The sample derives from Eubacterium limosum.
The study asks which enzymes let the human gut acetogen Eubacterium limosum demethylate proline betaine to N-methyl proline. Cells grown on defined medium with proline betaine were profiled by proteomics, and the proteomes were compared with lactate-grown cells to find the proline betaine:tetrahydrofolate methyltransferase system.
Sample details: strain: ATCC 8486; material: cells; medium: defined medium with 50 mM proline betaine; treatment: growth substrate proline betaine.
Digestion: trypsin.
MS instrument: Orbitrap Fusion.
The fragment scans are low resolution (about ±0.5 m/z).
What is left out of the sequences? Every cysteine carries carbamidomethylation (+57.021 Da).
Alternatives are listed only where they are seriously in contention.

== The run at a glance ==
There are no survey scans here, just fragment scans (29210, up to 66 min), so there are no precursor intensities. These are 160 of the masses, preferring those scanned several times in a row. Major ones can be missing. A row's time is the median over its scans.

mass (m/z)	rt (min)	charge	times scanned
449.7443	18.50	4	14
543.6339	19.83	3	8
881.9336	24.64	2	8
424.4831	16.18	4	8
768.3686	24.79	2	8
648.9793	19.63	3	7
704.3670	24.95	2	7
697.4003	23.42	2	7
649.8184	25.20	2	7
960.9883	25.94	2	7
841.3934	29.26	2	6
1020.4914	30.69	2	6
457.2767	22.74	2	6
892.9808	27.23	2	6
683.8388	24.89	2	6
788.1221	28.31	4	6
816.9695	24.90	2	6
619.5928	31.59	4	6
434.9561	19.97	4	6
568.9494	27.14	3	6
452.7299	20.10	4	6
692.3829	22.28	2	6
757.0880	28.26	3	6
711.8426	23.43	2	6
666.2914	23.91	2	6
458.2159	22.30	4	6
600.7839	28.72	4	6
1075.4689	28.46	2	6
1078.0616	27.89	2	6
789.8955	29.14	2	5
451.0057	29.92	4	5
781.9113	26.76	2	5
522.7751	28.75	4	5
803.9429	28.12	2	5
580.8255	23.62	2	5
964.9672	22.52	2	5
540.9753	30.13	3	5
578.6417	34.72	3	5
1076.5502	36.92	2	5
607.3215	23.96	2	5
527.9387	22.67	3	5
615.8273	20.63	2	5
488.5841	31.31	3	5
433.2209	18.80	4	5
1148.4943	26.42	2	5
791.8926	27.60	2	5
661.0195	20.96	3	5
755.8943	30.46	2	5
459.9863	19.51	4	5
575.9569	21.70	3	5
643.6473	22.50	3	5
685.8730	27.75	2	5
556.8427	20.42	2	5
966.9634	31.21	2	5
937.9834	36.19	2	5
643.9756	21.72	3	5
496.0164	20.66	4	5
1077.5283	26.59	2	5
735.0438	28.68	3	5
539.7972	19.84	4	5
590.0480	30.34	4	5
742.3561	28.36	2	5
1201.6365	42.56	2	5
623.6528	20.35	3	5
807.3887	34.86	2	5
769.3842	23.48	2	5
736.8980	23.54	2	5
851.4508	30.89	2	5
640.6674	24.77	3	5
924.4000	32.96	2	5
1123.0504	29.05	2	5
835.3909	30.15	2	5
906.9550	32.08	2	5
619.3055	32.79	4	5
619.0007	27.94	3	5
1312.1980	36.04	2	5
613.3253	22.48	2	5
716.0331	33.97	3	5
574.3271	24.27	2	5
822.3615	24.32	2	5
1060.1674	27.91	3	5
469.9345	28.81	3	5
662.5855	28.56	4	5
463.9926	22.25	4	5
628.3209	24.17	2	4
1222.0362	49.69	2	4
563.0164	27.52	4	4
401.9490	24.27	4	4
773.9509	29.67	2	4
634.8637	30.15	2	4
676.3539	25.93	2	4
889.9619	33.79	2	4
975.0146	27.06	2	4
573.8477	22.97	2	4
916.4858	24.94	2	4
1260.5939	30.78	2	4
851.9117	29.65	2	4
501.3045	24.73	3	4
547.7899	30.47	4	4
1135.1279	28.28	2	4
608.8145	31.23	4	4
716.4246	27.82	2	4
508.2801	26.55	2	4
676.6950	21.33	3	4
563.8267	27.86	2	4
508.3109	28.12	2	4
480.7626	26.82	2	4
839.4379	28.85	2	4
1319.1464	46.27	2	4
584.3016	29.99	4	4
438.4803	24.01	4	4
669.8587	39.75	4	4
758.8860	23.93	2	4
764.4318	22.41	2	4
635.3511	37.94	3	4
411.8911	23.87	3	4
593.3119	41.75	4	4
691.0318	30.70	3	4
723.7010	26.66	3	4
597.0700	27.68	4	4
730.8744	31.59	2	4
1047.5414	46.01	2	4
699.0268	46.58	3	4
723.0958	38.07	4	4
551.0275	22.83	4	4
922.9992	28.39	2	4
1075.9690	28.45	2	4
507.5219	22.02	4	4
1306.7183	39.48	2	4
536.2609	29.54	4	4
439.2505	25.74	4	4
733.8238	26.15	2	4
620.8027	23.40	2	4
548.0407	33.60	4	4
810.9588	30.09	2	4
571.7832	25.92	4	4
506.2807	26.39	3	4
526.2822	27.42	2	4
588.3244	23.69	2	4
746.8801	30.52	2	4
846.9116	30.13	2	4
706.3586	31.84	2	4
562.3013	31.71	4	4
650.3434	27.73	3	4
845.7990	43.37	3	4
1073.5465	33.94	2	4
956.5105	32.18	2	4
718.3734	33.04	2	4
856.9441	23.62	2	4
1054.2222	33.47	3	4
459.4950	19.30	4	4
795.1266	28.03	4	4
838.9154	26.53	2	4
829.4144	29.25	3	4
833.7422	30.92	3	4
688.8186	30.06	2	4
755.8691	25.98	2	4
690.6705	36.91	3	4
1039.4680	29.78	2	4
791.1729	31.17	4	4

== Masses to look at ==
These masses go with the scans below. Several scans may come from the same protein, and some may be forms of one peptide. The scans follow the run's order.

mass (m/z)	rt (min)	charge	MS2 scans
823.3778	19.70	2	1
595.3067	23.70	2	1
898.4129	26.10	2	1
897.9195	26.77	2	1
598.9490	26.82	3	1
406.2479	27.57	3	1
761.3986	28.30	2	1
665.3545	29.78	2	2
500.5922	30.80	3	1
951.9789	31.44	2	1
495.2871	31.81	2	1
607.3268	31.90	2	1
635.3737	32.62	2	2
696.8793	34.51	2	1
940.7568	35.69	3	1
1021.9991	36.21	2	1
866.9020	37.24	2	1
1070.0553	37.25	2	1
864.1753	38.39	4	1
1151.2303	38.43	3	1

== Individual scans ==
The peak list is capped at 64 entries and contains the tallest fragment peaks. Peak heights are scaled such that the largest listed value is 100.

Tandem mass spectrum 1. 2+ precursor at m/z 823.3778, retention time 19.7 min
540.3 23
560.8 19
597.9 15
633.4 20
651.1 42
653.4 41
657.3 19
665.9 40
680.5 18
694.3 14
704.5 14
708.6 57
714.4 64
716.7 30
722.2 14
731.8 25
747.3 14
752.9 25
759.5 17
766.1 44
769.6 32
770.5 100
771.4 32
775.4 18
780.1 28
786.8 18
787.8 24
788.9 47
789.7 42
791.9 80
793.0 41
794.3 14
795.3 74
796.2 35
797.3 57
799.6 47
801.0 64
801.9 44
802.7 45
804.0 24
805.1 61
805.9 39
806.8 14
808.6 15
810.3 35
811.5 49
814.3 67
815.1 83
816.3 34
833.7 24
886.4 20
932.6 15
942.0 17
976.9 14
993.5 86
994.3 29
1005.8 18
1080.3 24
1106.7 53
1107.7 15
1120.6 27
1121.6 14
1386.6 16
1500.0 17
Ranked matches:
#1 TEN[Deamidated]GHICEATNSAIK (95%)
What each peak is:
993.5  y9
814.3  precursor-H2O++
708.6  y13++
1106.7  y10
651.1  y12++
653.4  b6
994.3  y9 isotope
833.7  y8
540.3  b5
633.4  y6
1386.6  b13
1107.7  y10 isotope
704.5  y7

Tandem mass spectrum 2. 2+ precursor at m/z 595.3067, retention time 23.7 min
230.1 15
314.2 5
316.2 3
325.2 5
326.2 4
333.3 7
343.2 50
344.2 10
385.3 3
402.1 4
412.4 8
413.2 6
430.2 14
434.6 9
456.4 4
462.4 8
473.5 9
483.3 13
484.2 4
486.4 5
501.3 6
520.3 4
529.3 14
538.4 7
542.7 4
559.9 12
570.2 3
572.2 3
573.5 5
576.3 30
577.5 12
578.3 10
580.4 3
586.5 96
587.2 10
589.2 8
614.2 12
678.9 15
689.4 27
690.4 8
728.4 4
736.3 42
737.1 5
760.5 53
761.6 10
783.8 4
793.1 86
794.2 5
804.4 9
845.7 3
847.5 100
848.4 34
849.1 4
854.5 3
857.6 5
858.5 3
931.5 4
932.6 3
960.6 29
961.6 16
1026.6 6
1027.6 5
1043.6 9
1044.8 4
Ranked matches:
#1 NDLSALNESVK (99%)
What each peak is:
847.5  y8
586.5  precursor-H2O++
760.5  y7
343.2  b3
848.4  y8 isotope
576.3  y5
960.6  y9
689.4  y6
961.6  y9 isotope
230.1  b2
529.3  y10-H2O++
430.2  b4
483.3  b5-H2O
761.6  y7 isotope
1043.6  b10
690.4  y6 isotope
462.4  y4
333.3  y3
538.4  y10++
501.3  b5
1026.6  b10-NH3
325.2  b3-H2O
728.4  b7
316.2  y3-NH3

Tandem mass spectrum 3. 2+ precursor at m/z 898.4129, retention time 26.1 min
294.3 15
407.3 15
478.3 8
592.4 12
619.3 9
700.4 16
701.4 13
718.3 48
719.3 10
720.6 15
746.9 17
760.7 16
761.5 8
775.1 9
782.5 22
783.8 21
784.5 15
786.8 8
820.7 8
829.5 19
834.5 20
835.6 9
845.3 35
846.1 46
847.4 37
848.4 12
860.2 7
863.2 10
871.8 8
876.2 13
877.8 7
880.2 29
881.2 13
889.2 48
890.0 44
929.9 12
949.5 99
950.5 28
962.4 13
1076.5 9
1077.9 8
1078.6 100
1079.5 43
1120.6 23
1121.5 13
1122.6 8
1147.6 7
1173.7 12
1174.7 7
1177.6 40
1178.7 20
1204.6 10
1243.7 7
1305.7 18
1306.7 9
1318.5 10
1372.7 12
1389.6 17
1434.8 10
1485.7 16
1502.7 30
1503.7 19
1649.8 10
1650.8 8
Ranked matches:
#1 TMEEQVEN[Deamidated]NQNAIFK (95%)
#2 TMEEQVENN[Deamidated]QNAIFK (5%)
The doubt is over which residue is modified.
What each peak is (top candidate):
1078.6  y9
949.5  y8
889.2  precursor-H2O++
718.3  b6
1079.5  y9 isotope
1177.6  y10
847.4  b7
1502.7  b13
950.5  y8 isotope
782.5  y13++
834.5  y7
1178.7  y10 isotope
1503.7  b13 isotope
1305.7  y11
1389.6  b12
700.4  b6-H2O
1485.7  b13-NH3
407.3  y3
720.6  y6
294.3  y2
962.4  b8
592.4  y5
1372.7  b12-NH3
848.4  b7 isotope
1434.8  y12
719.3  b6 isotope
1649.8  b14
1204.6  b10
1318.5  b11
619.3  b5
1076.5  b9
1306.7  y11 isotope
835.6  y7 isotope
478.3  y4
1650.8  b14 isotope

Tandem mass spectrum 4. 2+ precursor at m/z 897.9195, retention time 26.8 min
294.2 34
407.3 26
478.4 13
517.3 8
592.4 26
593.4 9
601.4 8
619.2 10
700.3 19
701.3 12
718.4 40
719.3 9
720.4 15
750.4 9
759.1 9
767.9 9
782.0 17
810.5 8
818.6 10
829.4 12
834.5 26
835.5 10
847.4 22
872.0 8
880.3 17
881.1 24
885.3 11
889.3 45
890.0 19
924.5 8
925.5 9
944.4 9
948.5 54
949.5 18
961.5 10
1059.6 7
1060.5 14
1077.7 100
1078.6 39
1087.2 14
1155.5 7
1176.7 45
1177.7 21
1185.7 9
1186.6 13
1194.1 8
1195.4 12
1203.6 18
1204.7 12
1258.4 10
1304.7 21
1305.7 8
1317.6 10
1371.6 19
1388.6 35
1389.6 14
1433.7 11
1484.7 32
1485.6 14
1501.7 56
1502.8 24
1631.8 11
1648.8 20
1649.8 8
Against scan 3, the neutral mass is about 0.99 Da lighter. The peaks in common include scan 3's b6, b7, y2, y3, y4, y5, y6 and y7.
Ranked matches:
#1 TMEEQVENNQNAIFK (99%)
What each peak is:
1077.7  y9
1501.7  b13
948.5  y8
889.3  precursor-H2O++
1176.7  y10
718.4  b6
1078.6  y9 isotope
1388.6  b12
294.2  y2
1484.7  b13-NH3
834.5  y7
592.4  y5
407.3  y3
1502.8  b13 isotope
847.4  b7
1304.7  y11
1177.7  y10 isotope
1648.8  b14
1371.6  b12-NH3
700.3  b6-H2O
949.5  y8 isotope
1203.6  b10
782.0  y13++
720.4  y6
1060.5  y9-NH3
1389.6  b12 isotope
1485.6  b13-NH3 isotope
1186.6  b10-NH3
478.4  y4
829.4  b7-H2O
1204.7  b10 isotope
1433.7  y12
1317.6  b11
961.5  b8
619.2  b5
835.5  y7 isotope
719.3  b6 isotope
944.4  b8-NH3
593.4  y5 isotope
601.4  b5-H2O
1649.8  b14 isotope
1305.7  y11 isotope
1059.6  y9-H2O

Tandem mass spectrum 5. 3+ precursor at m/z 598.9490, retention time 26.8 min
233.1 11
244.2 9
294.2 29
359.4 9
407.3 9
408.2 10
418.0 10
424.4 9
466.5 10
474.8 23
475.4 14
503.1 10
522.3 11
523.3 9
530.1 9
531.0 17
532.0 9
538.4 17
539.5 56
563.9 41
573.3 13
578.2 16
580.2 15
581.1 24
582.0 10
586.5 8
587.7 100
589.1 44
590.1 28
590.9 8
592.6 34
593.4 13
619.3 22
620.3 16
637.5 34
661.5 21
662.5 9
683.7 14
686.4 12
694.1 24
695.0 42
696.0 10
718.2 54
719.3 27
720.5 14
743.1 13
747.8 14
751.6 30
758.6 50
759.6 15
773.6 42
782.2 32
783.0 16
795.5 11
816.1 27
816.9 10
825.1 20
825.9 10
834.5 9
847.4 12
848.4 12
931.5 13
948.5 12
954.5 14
Same neutral mass as scan 4, at another charge and at about the same time. Shared peaks include that scan's b5, b6, y2, y3, y5, y7, y8 and y13++.
Ranked matches:
#1 TMEEQVENNQNAIFK (99%)
What each peak is:
539.5  y9++
718.2  b6
589.1  y10++
695.0  b12++
592.6  y5
782.2  y13++
751.6  b13++
294.2  y2
719.3  b6 isotope
474.8  y8++
619.3  b5
825.1  b14++
538.4  b9++
593.4  y5 isotope
847.4  b7 or y14++
948.5  y8
233.1  b2
418.0  y7++
407.3  y3
424.4  b7++
834.5  y7

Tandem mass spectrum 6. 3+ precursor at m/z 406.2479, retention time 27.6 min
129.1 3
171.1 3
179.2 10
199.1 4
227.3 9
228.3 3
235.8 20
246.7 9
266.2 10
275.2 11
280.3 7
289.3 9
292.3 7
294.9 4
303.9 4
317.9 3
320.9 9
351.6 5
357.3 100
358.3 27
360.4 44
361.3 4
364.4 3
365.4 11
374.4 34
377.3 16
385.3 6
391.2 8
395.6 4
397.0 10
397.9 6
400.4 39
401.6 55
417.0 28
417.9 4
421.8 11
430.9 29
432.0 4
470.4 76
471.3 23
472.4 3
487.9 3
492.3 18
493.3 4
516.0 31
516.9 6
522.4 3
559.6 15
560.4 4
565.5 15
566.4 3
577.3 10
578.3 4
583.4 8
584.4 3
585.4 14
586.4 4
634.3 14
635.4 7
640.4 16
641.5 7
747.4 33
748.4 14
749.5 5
Ranked matches:
#1 VKDFSGIIPIK (99%)
What each peak is:
357.3  y3
470.4  y4
400.4  precursor-H2O+++
374.4  b7++
747.4  b7
430.9  b8++
358.3  y3 isotope
471.3  y4 isotope
235.8  y4++
640.4  y6
559.6  y10++
748.4  b7 isotope
634.3  b6
421.8  b8-H2O++
365.4  b7-H2O++
179.2  y3++
577.3  b5
320.9  y6++
289.3  b5++
583.4  y5
292.3  y5++
635.4  b6 isotope
641.5  y6 isotope
578.3  b5 isotope
129.1  y1-H2O
364.4  y7++
584.4  y5 isotope

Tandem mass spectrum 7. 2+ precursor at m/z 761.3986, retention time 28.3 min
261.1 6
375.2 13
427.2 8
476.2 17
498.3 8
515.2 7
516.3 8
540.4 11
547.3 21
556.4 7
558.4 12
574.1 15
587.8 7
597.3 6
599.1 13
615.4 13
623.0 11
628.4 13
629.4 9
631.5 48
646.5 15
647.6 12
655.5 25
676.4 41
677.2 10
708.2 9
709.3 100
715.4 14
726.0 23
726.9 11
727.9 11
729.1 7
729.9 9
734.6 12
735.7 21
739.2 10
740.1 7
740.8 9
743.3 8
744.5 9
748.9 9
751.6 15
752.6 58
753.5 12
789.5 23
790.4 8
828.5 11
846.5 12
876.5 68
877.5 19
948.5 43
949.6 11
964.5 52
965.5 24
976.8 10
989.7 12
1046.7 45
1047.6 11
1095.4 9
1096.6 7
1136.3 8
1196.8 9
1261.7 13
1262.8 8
Ranked matches:
#1 FLSQGLSIEATAER (99%)
What each peak is:
876.5  y8
752.6  precursor-H2O++
631.5  y12++
1046.7  y10
676.4  y6
789.5  y7
547.3  y5
877.5  y8 isotope
476.2  y4 or b4
646.5  b6
715.4  b7-H2O
1261.7  y12
628.4  b6-H2O
375.2  y3
989.7  y9
846.5  b8
828.5  b8-H2O
1047.6  y10 isotope
677.2  y6 isotope
790.4  y7 isotope
1262.8  y12 isotope
516.3  b5-NH3
515.2  b5-H2O
587.8  y11++
261.1  b2

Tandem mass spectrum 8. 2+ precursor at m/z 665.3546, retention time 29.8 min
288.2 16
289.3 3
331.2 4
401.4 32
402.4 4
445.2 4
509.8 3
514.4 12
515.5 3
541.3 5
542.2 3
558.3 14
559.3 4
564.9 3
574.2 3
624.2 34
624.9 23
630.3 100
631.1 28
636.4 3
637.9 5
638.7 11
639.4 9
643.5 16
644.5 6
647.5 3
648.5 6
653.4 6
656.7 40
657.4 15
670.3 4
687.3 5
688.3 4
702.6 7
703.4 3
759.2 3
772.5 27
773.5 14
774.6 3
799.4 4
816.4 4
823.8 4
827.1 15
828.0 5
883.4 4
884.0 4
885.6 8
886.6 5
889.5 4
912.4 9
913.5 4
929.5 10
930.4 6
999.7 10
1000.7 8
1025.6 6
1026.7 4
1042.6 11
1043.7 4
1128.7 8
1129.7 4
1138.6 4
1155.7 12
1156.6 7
Ranked matches:
#1 SNENLEEIIIR (99%)
What each peak is:
656.7  precursor-H2O++
401.4  y3
772.5  y6
288.2  y2
643.5  y5
773.5  y6 isotope
558.3  b5
1155.7  b10
514.4  y4
1042.6  b9
999.7  y8
929.5  b8
912.4  b8-NH3
1128.7  y9
885.6  y7
1000.7  y8 isotope
1156.6  b10 isotope
930.4  b8 isotope
1025.6  b9-NH3
644.5  y5 isotope
886.6  y7 isotope
541.3  b5-NH3
687.3  b6
1129.7  y9 isotope
1138.6  b10-NH3
799.4  b7-NH3
1043.7  b9 isotope
913.5  b8-NH3 isotope
670.3  b6-NH3
816.4  b7
331.2  b3
1026.7  b9-NH3 isotope
559.3  b5 isotope
445.2  b4
402.4  y3 isotope
515.5  y4 isotope
564.9  y9++

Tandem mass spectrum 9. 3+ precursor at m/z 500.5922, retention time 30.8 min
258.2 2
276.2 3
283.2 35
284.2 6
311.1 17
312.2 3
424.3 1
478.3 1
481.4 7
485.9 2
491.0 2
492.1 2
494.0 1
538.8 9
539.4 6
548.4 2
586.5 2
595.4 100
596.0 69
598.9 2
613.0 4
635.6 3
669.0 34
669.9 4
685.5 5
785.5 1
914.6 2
Ranked matches:
#1 YFIDSILKDEEK (99%)
What each peak is:
595.4  y10++
283.2  a2
669.0  y11++
311.1  b2
538.8  y9++
481.4  y8++
613.0  b10++
276.2  y2
424.3  b3

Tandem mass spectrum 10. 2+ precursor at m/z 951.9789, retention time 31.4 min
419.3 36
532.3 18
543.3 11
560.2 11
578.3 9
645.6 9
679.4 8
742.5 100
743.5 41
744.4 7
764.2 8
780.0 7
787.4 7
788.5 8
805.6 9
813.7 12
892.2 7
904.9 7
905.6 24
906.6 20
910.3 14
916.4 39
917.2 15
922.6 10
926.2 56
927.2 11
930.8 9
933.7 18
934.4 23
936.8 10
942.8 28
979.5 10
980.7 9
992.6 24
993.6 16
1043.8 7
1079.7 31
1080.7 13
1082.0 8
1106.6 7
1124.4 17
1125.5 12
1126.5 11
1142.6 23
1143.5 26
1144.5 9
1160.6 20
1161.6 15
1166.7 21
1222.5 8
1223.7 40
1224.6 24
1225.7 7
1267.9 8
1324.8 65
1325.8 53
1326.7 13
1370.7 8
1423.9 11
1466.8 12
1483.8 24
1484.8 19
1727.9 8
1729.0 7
Ranked matches:
#1 NYNSVTGSSSYPIIMIR via the M+1 peak (99%)
What each peak is:
742.5  y6
1324.8  y12
1325.8  y12 isotope
743.5  y6 isotope
1223.7  y11
419.3  y3
1079.7  y9
942.8  precursor-H2O++
1143.5  b11-NH3
905.6  y7
992.6  y8
1483.8  b14
1224.6  y11 isotope
1142.6  b11-H2O
1166.7  y10
1160.6  b11
1484.8  b14 isotope
532.3  y4
993.6  y8 isotope
1161.6  b11 isotope
910.3  b9
1080.7  y9 isotope
1466.8  b14-NH3
1423.9  y13
560.2  b5-H2O
979.5  b10-H2O
1144.5  b11-NH3 isotope
578.3  b5
645.6  y5
1370.7  b13
679.4  b6
1727.9  b16
1729.0  b16 isotope

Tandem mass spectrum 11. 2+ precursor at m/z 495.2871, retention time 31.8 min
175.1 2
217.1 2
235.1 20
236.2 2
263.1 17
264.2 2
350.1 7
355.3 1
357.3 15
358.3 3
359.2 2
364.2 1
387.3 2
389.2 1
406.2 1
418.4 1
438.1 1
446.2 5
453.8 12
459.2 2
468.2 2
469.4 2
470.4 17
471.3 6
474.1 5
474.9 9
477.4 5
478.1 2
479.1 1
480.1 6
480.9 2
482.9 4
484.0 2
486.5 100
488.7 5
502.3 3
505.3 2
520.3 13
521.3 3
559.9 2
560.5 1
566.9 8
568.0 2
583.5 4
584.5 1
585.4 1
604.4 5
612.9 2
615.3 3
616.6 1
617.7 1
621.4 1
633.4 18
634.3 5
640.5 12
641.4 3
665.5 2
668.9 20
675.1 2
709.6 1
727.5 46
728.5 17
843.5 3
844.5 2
Compared with scan 6, this peptide measures about 227.16 Da lighter. The peaks in common include scan 6's y3, y4, y5 and y6. Moved by the same mass: that scan's b5 to 350.1 (b3 here), b7 to 520.3 (b5 here).
Ranked matches:
#1 DFSGIIPIK (99%)
What each peak is:
486.5  precursor-H2O++
727.5  y7
235.1  a2
633.4  b6
263.1  b2
728.5  y7 isotope
470.4  y4
357.3  y3
520.3  b5
640.5  y6
350.1  b3
471.3  y4 isotope
634.3  b6 isotope
583.5  y5
641.4  y6 isotope
521.3  b5 isotope
358.3  y3 isotope
615.3  b6-H2O
843.5  b8
502.3  b5-H2O
844.5  b8 isotope
584.5  y5 isotope

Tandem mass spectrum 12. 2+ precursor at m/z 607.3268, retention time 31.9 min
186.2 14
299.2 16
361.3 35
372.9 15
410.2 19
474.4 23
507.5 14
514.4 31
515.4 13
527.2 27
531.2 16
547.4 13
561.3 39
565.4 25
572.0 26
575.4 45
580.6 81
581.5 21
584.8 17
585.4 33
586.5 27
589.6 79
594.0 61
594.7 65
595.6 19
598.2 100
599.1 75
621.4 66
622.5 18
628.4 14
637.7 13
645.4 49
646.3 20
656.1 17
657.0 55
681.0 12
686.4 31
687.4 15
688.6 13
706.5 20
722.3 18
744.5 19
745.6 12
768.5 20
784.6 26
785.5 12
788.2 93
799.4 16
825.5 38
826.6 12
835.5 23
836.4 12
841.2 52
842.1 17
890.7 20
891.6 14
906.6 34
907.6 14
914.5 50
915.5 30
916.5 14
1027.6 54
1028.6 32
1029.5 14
Ranked matches:
#1 EASTGFFITLK (99%)
What each peak is:
598.2  precursor-H2O++
621.4  y5
825.5  y7
361.3  y3
474.4  y4
835.5  b8-H2O
768.5  y6
722.3  b7-H2O
622.5  y5 isotope
507.5  y9++
826.6  y7 isotope
836.4  b8-H2O isotope

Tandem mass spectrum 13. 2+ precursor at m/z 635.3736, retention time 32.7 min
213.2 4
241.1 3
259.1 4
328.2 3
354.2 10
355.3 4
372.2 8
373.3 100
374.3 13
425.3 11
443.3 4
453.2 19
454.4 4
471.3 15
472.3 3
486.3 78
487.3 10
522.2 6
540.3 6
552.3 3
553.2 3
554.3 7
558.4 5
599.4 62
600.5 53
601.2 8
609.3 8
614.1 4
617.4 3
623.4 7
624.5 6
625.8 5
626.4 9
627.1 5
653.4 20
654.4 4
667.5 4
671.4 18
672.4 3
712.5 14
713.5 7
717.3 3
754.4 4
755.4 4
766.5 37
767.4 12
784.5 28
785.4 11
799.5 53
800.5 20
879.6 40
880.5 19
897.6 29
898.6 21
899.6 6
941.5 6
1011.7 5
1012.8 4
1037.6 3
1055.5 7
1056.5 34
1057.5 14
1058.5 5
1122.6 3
Ranked matches:
#1 EELVSIIIPTR (99%)
What each peak is:
373.3  y3
486.3  y4
599.4  y5
799.5  y7
879.6  b8-H2O
766.5  b7-H2O
897.6  b8
784.5  b7
898.6  y8
800.5  y7 isotope
653.4  b6-H2O
453.2  b4-H2O
880.5  b8-H2O isotope
671.4  b6
471.3  b4
712.5  y6
374.3  y3 isotope
767.4  b7-H2O isotope
785.4  b7 isotope
487.3  y4 isotope
354.2  b3-H2O
626.4  precursor-H2O++
372.2  b3
713.5  y6 isotope
899.6  y8 isotope
540.3  b5-H2O
1011.7  y9
558.4  b5
654.4  b6-H2O isotope
454.4  b4-H2O isotope
1012.8  y9 isotope
443.3  a4
672.4  b6 isotope
1122.6  y10-H2O
472.3  b4 isotope
241.1  b2-H2O

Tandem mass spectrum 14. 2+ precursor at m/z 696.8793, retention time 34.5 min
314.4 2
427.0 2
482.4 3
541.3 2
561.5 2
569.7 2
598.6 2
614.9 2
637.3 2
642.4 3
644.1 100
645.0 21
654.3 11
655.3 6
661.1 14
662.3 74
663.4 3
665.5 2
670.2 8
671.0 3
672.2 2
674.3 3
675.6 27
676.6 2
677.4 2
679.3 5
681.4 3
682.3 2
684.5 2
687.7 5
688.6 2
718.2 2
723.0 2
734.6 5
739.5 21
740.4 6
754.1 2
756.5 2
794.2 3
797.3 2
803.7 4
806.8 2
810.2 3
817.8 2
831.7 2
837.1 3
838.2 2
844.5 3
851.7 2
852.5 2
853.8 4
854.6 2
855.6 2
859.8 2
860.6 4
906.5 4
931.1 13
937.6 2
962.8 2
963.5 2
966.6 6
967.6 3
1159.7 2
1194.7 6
Ranked matches:
#1 VVDINIPFNFSK (90%)
What each peak is:
739.5  y6
654.3  b6
740.4  y6 isotope
966.6  y8
1194.7  y10
655.3  b6 isotope
734.6  b7-NH3
642.4  y5
967.6  y8 isotope
637.3  b6-NH3
852.5  y7
427.0  y7++
1159.7  b10

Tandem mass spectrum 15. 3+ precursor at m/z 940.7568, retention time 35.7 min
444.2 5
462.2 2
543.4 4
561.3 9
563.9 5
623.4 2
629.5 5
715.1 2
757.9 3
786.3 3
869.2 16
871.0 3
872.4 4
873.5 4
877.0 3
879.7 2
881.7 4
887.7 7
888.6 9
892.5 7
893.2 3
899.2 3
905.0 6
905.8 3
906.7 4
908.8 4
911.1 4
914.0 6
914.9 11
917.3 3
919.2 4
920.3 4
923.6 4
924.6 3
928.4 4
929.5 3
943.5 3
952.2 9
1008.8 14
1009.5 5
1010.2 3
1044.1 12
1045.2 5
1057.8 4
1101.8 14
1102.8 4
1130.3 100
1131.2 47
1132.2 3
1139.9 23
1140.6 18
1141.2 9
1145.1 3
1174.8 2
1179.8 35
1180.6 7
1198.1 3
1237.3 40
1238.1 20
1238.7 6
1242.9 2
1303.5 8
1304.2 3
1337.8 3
Ranked matches: none found

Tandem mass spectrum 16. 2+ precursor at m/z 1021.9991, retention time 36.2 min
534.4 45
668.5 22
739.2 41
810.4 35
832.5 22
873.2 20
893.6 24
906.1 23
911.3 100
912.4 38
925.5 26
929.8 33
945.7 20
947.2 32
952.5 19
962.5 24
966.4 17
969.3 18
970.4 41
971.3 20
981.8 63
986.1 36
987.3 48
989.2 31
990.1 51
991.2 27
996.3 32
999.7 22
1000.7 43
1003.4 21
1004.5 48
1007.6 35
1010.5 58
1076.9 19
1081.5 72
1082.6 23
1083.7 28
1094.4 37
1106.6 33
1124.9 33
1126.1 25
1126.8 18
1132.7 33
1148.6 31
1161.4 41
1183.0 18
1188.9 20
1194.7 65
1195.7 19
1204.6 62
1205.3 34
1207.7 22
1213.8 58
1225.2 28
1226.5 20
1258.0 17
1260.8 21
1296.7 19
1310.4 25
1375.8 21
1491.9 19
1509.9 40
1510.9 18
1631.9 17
Ranked matches:
#1 LAINCNYLAVTAACMMVK (99%)
What each peak is:
911.3  y8
1081.5  y10
1194.7  y11
1010.5  y9
912.4  y8 isotope
810.4  y7
1132.7  b10
962.5  b8
1082.6  y10 isotope
832.5  b7-NH3
1375.8  b13
1195.7  y11 isotope
1631.9  y14

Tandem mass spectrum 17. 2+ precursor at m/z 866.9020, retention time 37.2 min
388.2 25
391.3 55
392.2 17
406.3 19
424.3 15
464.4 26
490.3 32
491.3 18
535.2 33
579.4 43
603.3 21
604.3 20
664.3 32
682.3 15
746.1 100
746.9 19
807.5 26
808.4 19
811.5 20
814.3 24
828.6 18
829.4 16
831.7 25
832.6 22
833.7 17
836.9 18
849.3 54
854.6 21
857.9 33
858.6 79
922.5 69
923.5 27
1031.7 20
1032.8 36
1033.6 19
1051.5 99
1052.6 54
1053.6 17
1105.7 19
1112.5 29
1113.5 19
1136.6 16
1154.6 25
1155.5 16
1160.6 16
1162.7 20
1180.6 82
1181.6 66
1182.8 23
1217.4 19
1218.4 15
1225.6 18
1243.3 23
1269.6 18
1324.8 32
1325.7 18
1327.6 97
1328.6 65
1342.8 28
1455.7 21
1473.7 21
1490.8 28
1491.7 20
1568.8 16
Ranked matches:
#1 ELYFEEDDLDGFLK (99%)
What each peak is:
746.1  y12++
1051.5  y9
1327.6  y11
1180.6  y10
922.5  y8
1181.6  y10 isotope
1328.6  y11 isotope
1052.6  y9 isotope
579.4  y5
857.9  precursor-H2O++
664.3  y11++ or b5-H2O
1490.8  y12
923.5  y8 isotope
464.4  y4
807.5  y7
1154.6  b9
388.2  b3-H2O
1455.7  b12-H2O
1473.7  b12
811.5  b6
1491.7  y12 isotope
406.3  b3
1269.6  b10
1568.8  b13-H2O
1155.5  b9 isotope
1136.6  b9-H2O
682.3  b5

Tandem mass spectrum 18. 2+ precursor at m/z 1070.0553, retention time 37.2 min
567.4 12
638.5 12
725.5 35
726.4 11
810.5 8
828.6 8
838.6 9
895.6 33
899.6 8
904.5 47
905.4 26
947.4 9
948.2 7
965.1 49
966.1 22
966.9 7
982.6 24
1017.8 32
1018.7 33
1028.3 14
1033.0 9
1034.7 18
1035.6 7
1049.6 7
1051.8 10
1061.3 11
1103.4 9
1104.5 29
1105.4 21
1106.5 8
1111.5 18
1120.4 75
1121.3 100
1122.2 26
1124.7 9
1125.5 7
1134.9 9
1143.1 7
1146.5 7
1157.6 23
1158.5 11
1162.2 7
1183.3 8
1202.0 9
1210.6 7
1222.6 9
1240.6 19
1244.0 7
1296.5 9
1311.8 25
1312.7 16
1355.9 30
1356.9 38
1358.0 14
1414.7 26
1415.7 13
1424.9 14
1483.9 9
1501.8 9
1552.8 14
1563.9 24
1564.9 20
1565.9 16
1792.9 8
Ranked matches:
#1 LMTLQQLAEESGISAGYISK (99%)
What each peak is:
725.5  y7
895.6  y9
1414.7  b13
1311.8  y13
982.6  y10
1157.6  b10
1240.6  y12
1111.5  y11
1312.7  y13 isotope
1552.8  y15
1424.9  y14
1415.7  b13 isotope
638.5  y6
567.4  y5
1158.5  b10 isotope
1061.3  precursor-H2O++
726.4  y7 isotope
1501.8  b14
1222.6  y12-H2O
838.6  y8
828.6  b7
810.5  b7-H2O
899.6  b8
1792.9  b17

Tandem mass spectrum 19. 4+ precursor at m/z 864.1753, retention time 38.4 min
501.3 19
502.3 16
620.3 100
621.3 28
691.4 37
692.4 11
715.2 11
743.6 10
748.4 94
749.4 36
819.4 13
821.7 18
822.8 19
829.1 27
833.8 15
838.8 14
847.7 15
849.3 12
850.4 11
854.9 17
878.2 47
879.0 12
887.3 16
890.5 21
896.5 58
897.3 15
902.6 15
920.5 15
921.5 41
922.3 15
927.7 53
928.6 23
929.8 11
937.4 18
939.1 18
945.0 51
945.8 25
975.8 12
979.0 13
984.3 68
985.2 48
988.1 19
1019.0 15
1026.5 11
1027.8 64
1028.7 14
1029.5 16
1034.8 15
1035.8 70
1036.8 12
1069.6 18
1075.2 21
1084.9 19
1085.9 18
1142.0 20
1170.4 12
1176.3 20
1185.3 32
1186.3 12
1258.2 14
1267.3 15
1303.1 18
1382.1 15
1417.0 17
Ranked matches:
#1 DLETMNALVDPNKAEIVLSDISYTAGAPSSDSK via the M+2 peak (80%)
#2 DLETMNALVDPN[Deamidated]KAEIVLSDISYTAGAPSSDSK via the M+1 peak (10%)
#3 DLETMN[Deamidated]ALVDPNKAEIVLSDISYTAGAPSSDSK via the M+1 peak (5%)
The extra dalton could be deamidation or an isotope peak.
What each peak is (top candidate):
620.3  y6
748.4  y8
984.3  b18++
1027.8  b19++
927.7  b17++
878.2  b16++
691.4  y7
749.4  y8 isotope
1185.3  b22++
621.3  y6 isotope
1142.0  b21++
1084.9  b20++
821.7  b15++
1417.0  b27++
920.5  y10
819.4  y9
849.3  y17++
1170.4  y12
692.4  y7 isotope
743.6  y15++

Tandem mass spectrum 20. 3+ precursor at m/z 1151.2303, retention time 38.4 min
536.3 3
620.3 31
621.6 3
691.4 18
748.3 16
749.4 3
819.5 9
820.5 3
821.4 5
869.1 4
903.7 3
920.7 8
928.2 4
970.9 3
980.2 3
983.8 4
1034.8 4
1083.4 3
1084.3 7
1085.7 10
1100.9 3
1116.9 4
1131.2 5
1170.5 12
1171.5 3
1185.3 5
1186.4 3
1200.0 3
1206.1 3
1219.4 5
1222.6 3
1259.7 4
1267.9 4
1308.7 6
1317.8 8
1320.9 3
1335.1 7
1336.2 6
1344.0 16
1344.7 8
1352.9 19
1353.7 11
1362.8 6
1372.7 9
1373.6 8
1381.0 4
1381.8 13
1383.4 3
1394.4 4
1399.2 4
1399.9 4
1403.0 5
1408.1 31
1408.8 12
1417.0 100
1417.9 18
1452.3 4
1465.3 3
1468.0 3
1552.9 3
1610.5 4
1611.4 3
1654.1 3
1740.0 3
Ranked matches:
#1 DLETMNALVDPNKAEIVLSDISYTAGAPSSDSK (90%)
What each peak is:
1417.0  b27++
620.3  y6
1408.1  b27-H2O++ or b27-NH3++
1352.9  b25++
691.4  y7
1344.0  b25-H2O++
748.3  y8
1170.5  y12
819.5  y9
1372.7  b26-H2O++ or b26-NH3++
1185.3  b22++
821.4  b15++
820.5  y9 isotope
749.4  y8 isotope
1083.4  y11
1171.5  y12 isotope
1465.3  b28++

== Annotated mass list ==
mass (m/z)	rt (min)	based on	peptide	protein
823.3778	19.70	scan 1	TEN[Deamidated]GHICEATNSAIK	Glycosyl transferase family 2 (A0AAC9QTE5)
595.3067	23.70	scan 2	NDLSALNESVK	Lipoprotein (A0AAC9W2D7)
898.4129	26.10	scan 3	TMEEQVEN[Deamidated]NQNAIFK (site uncertain)	Lipoprotein (A0AAC9W2D7)
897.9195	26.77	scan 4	TMEEQVENNQNAIFK	Lipoprotein (A0AAC9W2D7)
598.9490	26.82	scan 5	TMEEQVENNQNAIFK	Lipoprotein (A0AAC9W2D7)
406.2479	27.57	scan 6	VKDFSGIIPIK	Glycosyl transferase family 2 (A0AAC9QTE5)
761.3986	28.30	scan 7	FLSQGLSIEATAER	Glyoxalase (A0AAC9QUA4)
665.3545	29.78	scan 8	SNENLEEIIIR	Glycosyl transferase family 2 (A0AAC9QTE5)
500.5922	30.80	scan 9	YFIDSILKDEEK	Glycosyl transferase family 2 (A0AAC9QTE5)
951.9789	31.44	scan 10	NYNSVTGSSSYPIIMIR via the M+1 peak	Glycosyl transferase family 2 (A0AAC9QTE5)
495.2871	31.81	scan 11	DFSGIIPIK	Glycosyl transferase family 2 (A0AAC9QTE5)
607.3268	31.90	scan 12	EASTGFFITLK	Glycosyl transferase family 2 (A0AAC9QTE5)
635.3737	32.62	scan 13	EELVSIIIPTR	Glycosyl transferase family 2 (A0AAC9QTE5)
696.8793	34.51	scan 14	VVDINIPFNFSK	Glycosyl transferase family 2 (A0AAC9QTE5)
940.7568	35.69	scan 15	unassigned	-
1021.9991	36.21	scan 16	LAINCNYLAVTAACMMVK	Glycosyl transferase family 2 (A0AAC9QTE5)
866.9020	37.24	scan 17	ELYFEEDDLDGFLK	Glyoxalase (A0AAC9QUA4)
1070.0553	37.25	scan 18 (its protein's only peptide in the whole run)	LMTLQQLAEESGISAGYISK	HTH cro/C1-type domain-containing protein (A0AAC9QS15) (rests on one peptide)
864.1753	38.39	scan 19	DLETMNALVDPNKAEIVLSDISYTAGAPSSDSK via the M+2 peak (uncertain)	Lipoprotein (A0AAC9W2D7)
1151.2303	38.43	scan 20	DLETMNALVDPNKAEIVLSDISYTAGAPSSDSK	Lipoprotein (A0AAC9W2D7)

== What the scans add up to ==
- Scans 1, 6, 8, 9, 10, 11, 12, 13, 14 and 16: 10 peptides of Glycosyl transferase family 2 (B2M23_07250, A0AAC9QTE5). These scans cover residues 11-22, 46-56, 72-93, 113-129, 245-259, 435-445, 497-508 and 594-611 of its 709 residues.
- Scans 2, 3, 4, 5, 19 and 20: 3 peptides of Lipoprotein (B2M23_08570, A0AAC9W2D7). These scans cover residues 38-52, 67-99 and 129-139 of its 167 residues.
- Scans 7 and 17: 2 peptides of Glyoxalase (B2M23_09320, A0AAC9QUA4). These scans cover residues 69-82 and 128-141 of its 162 residues.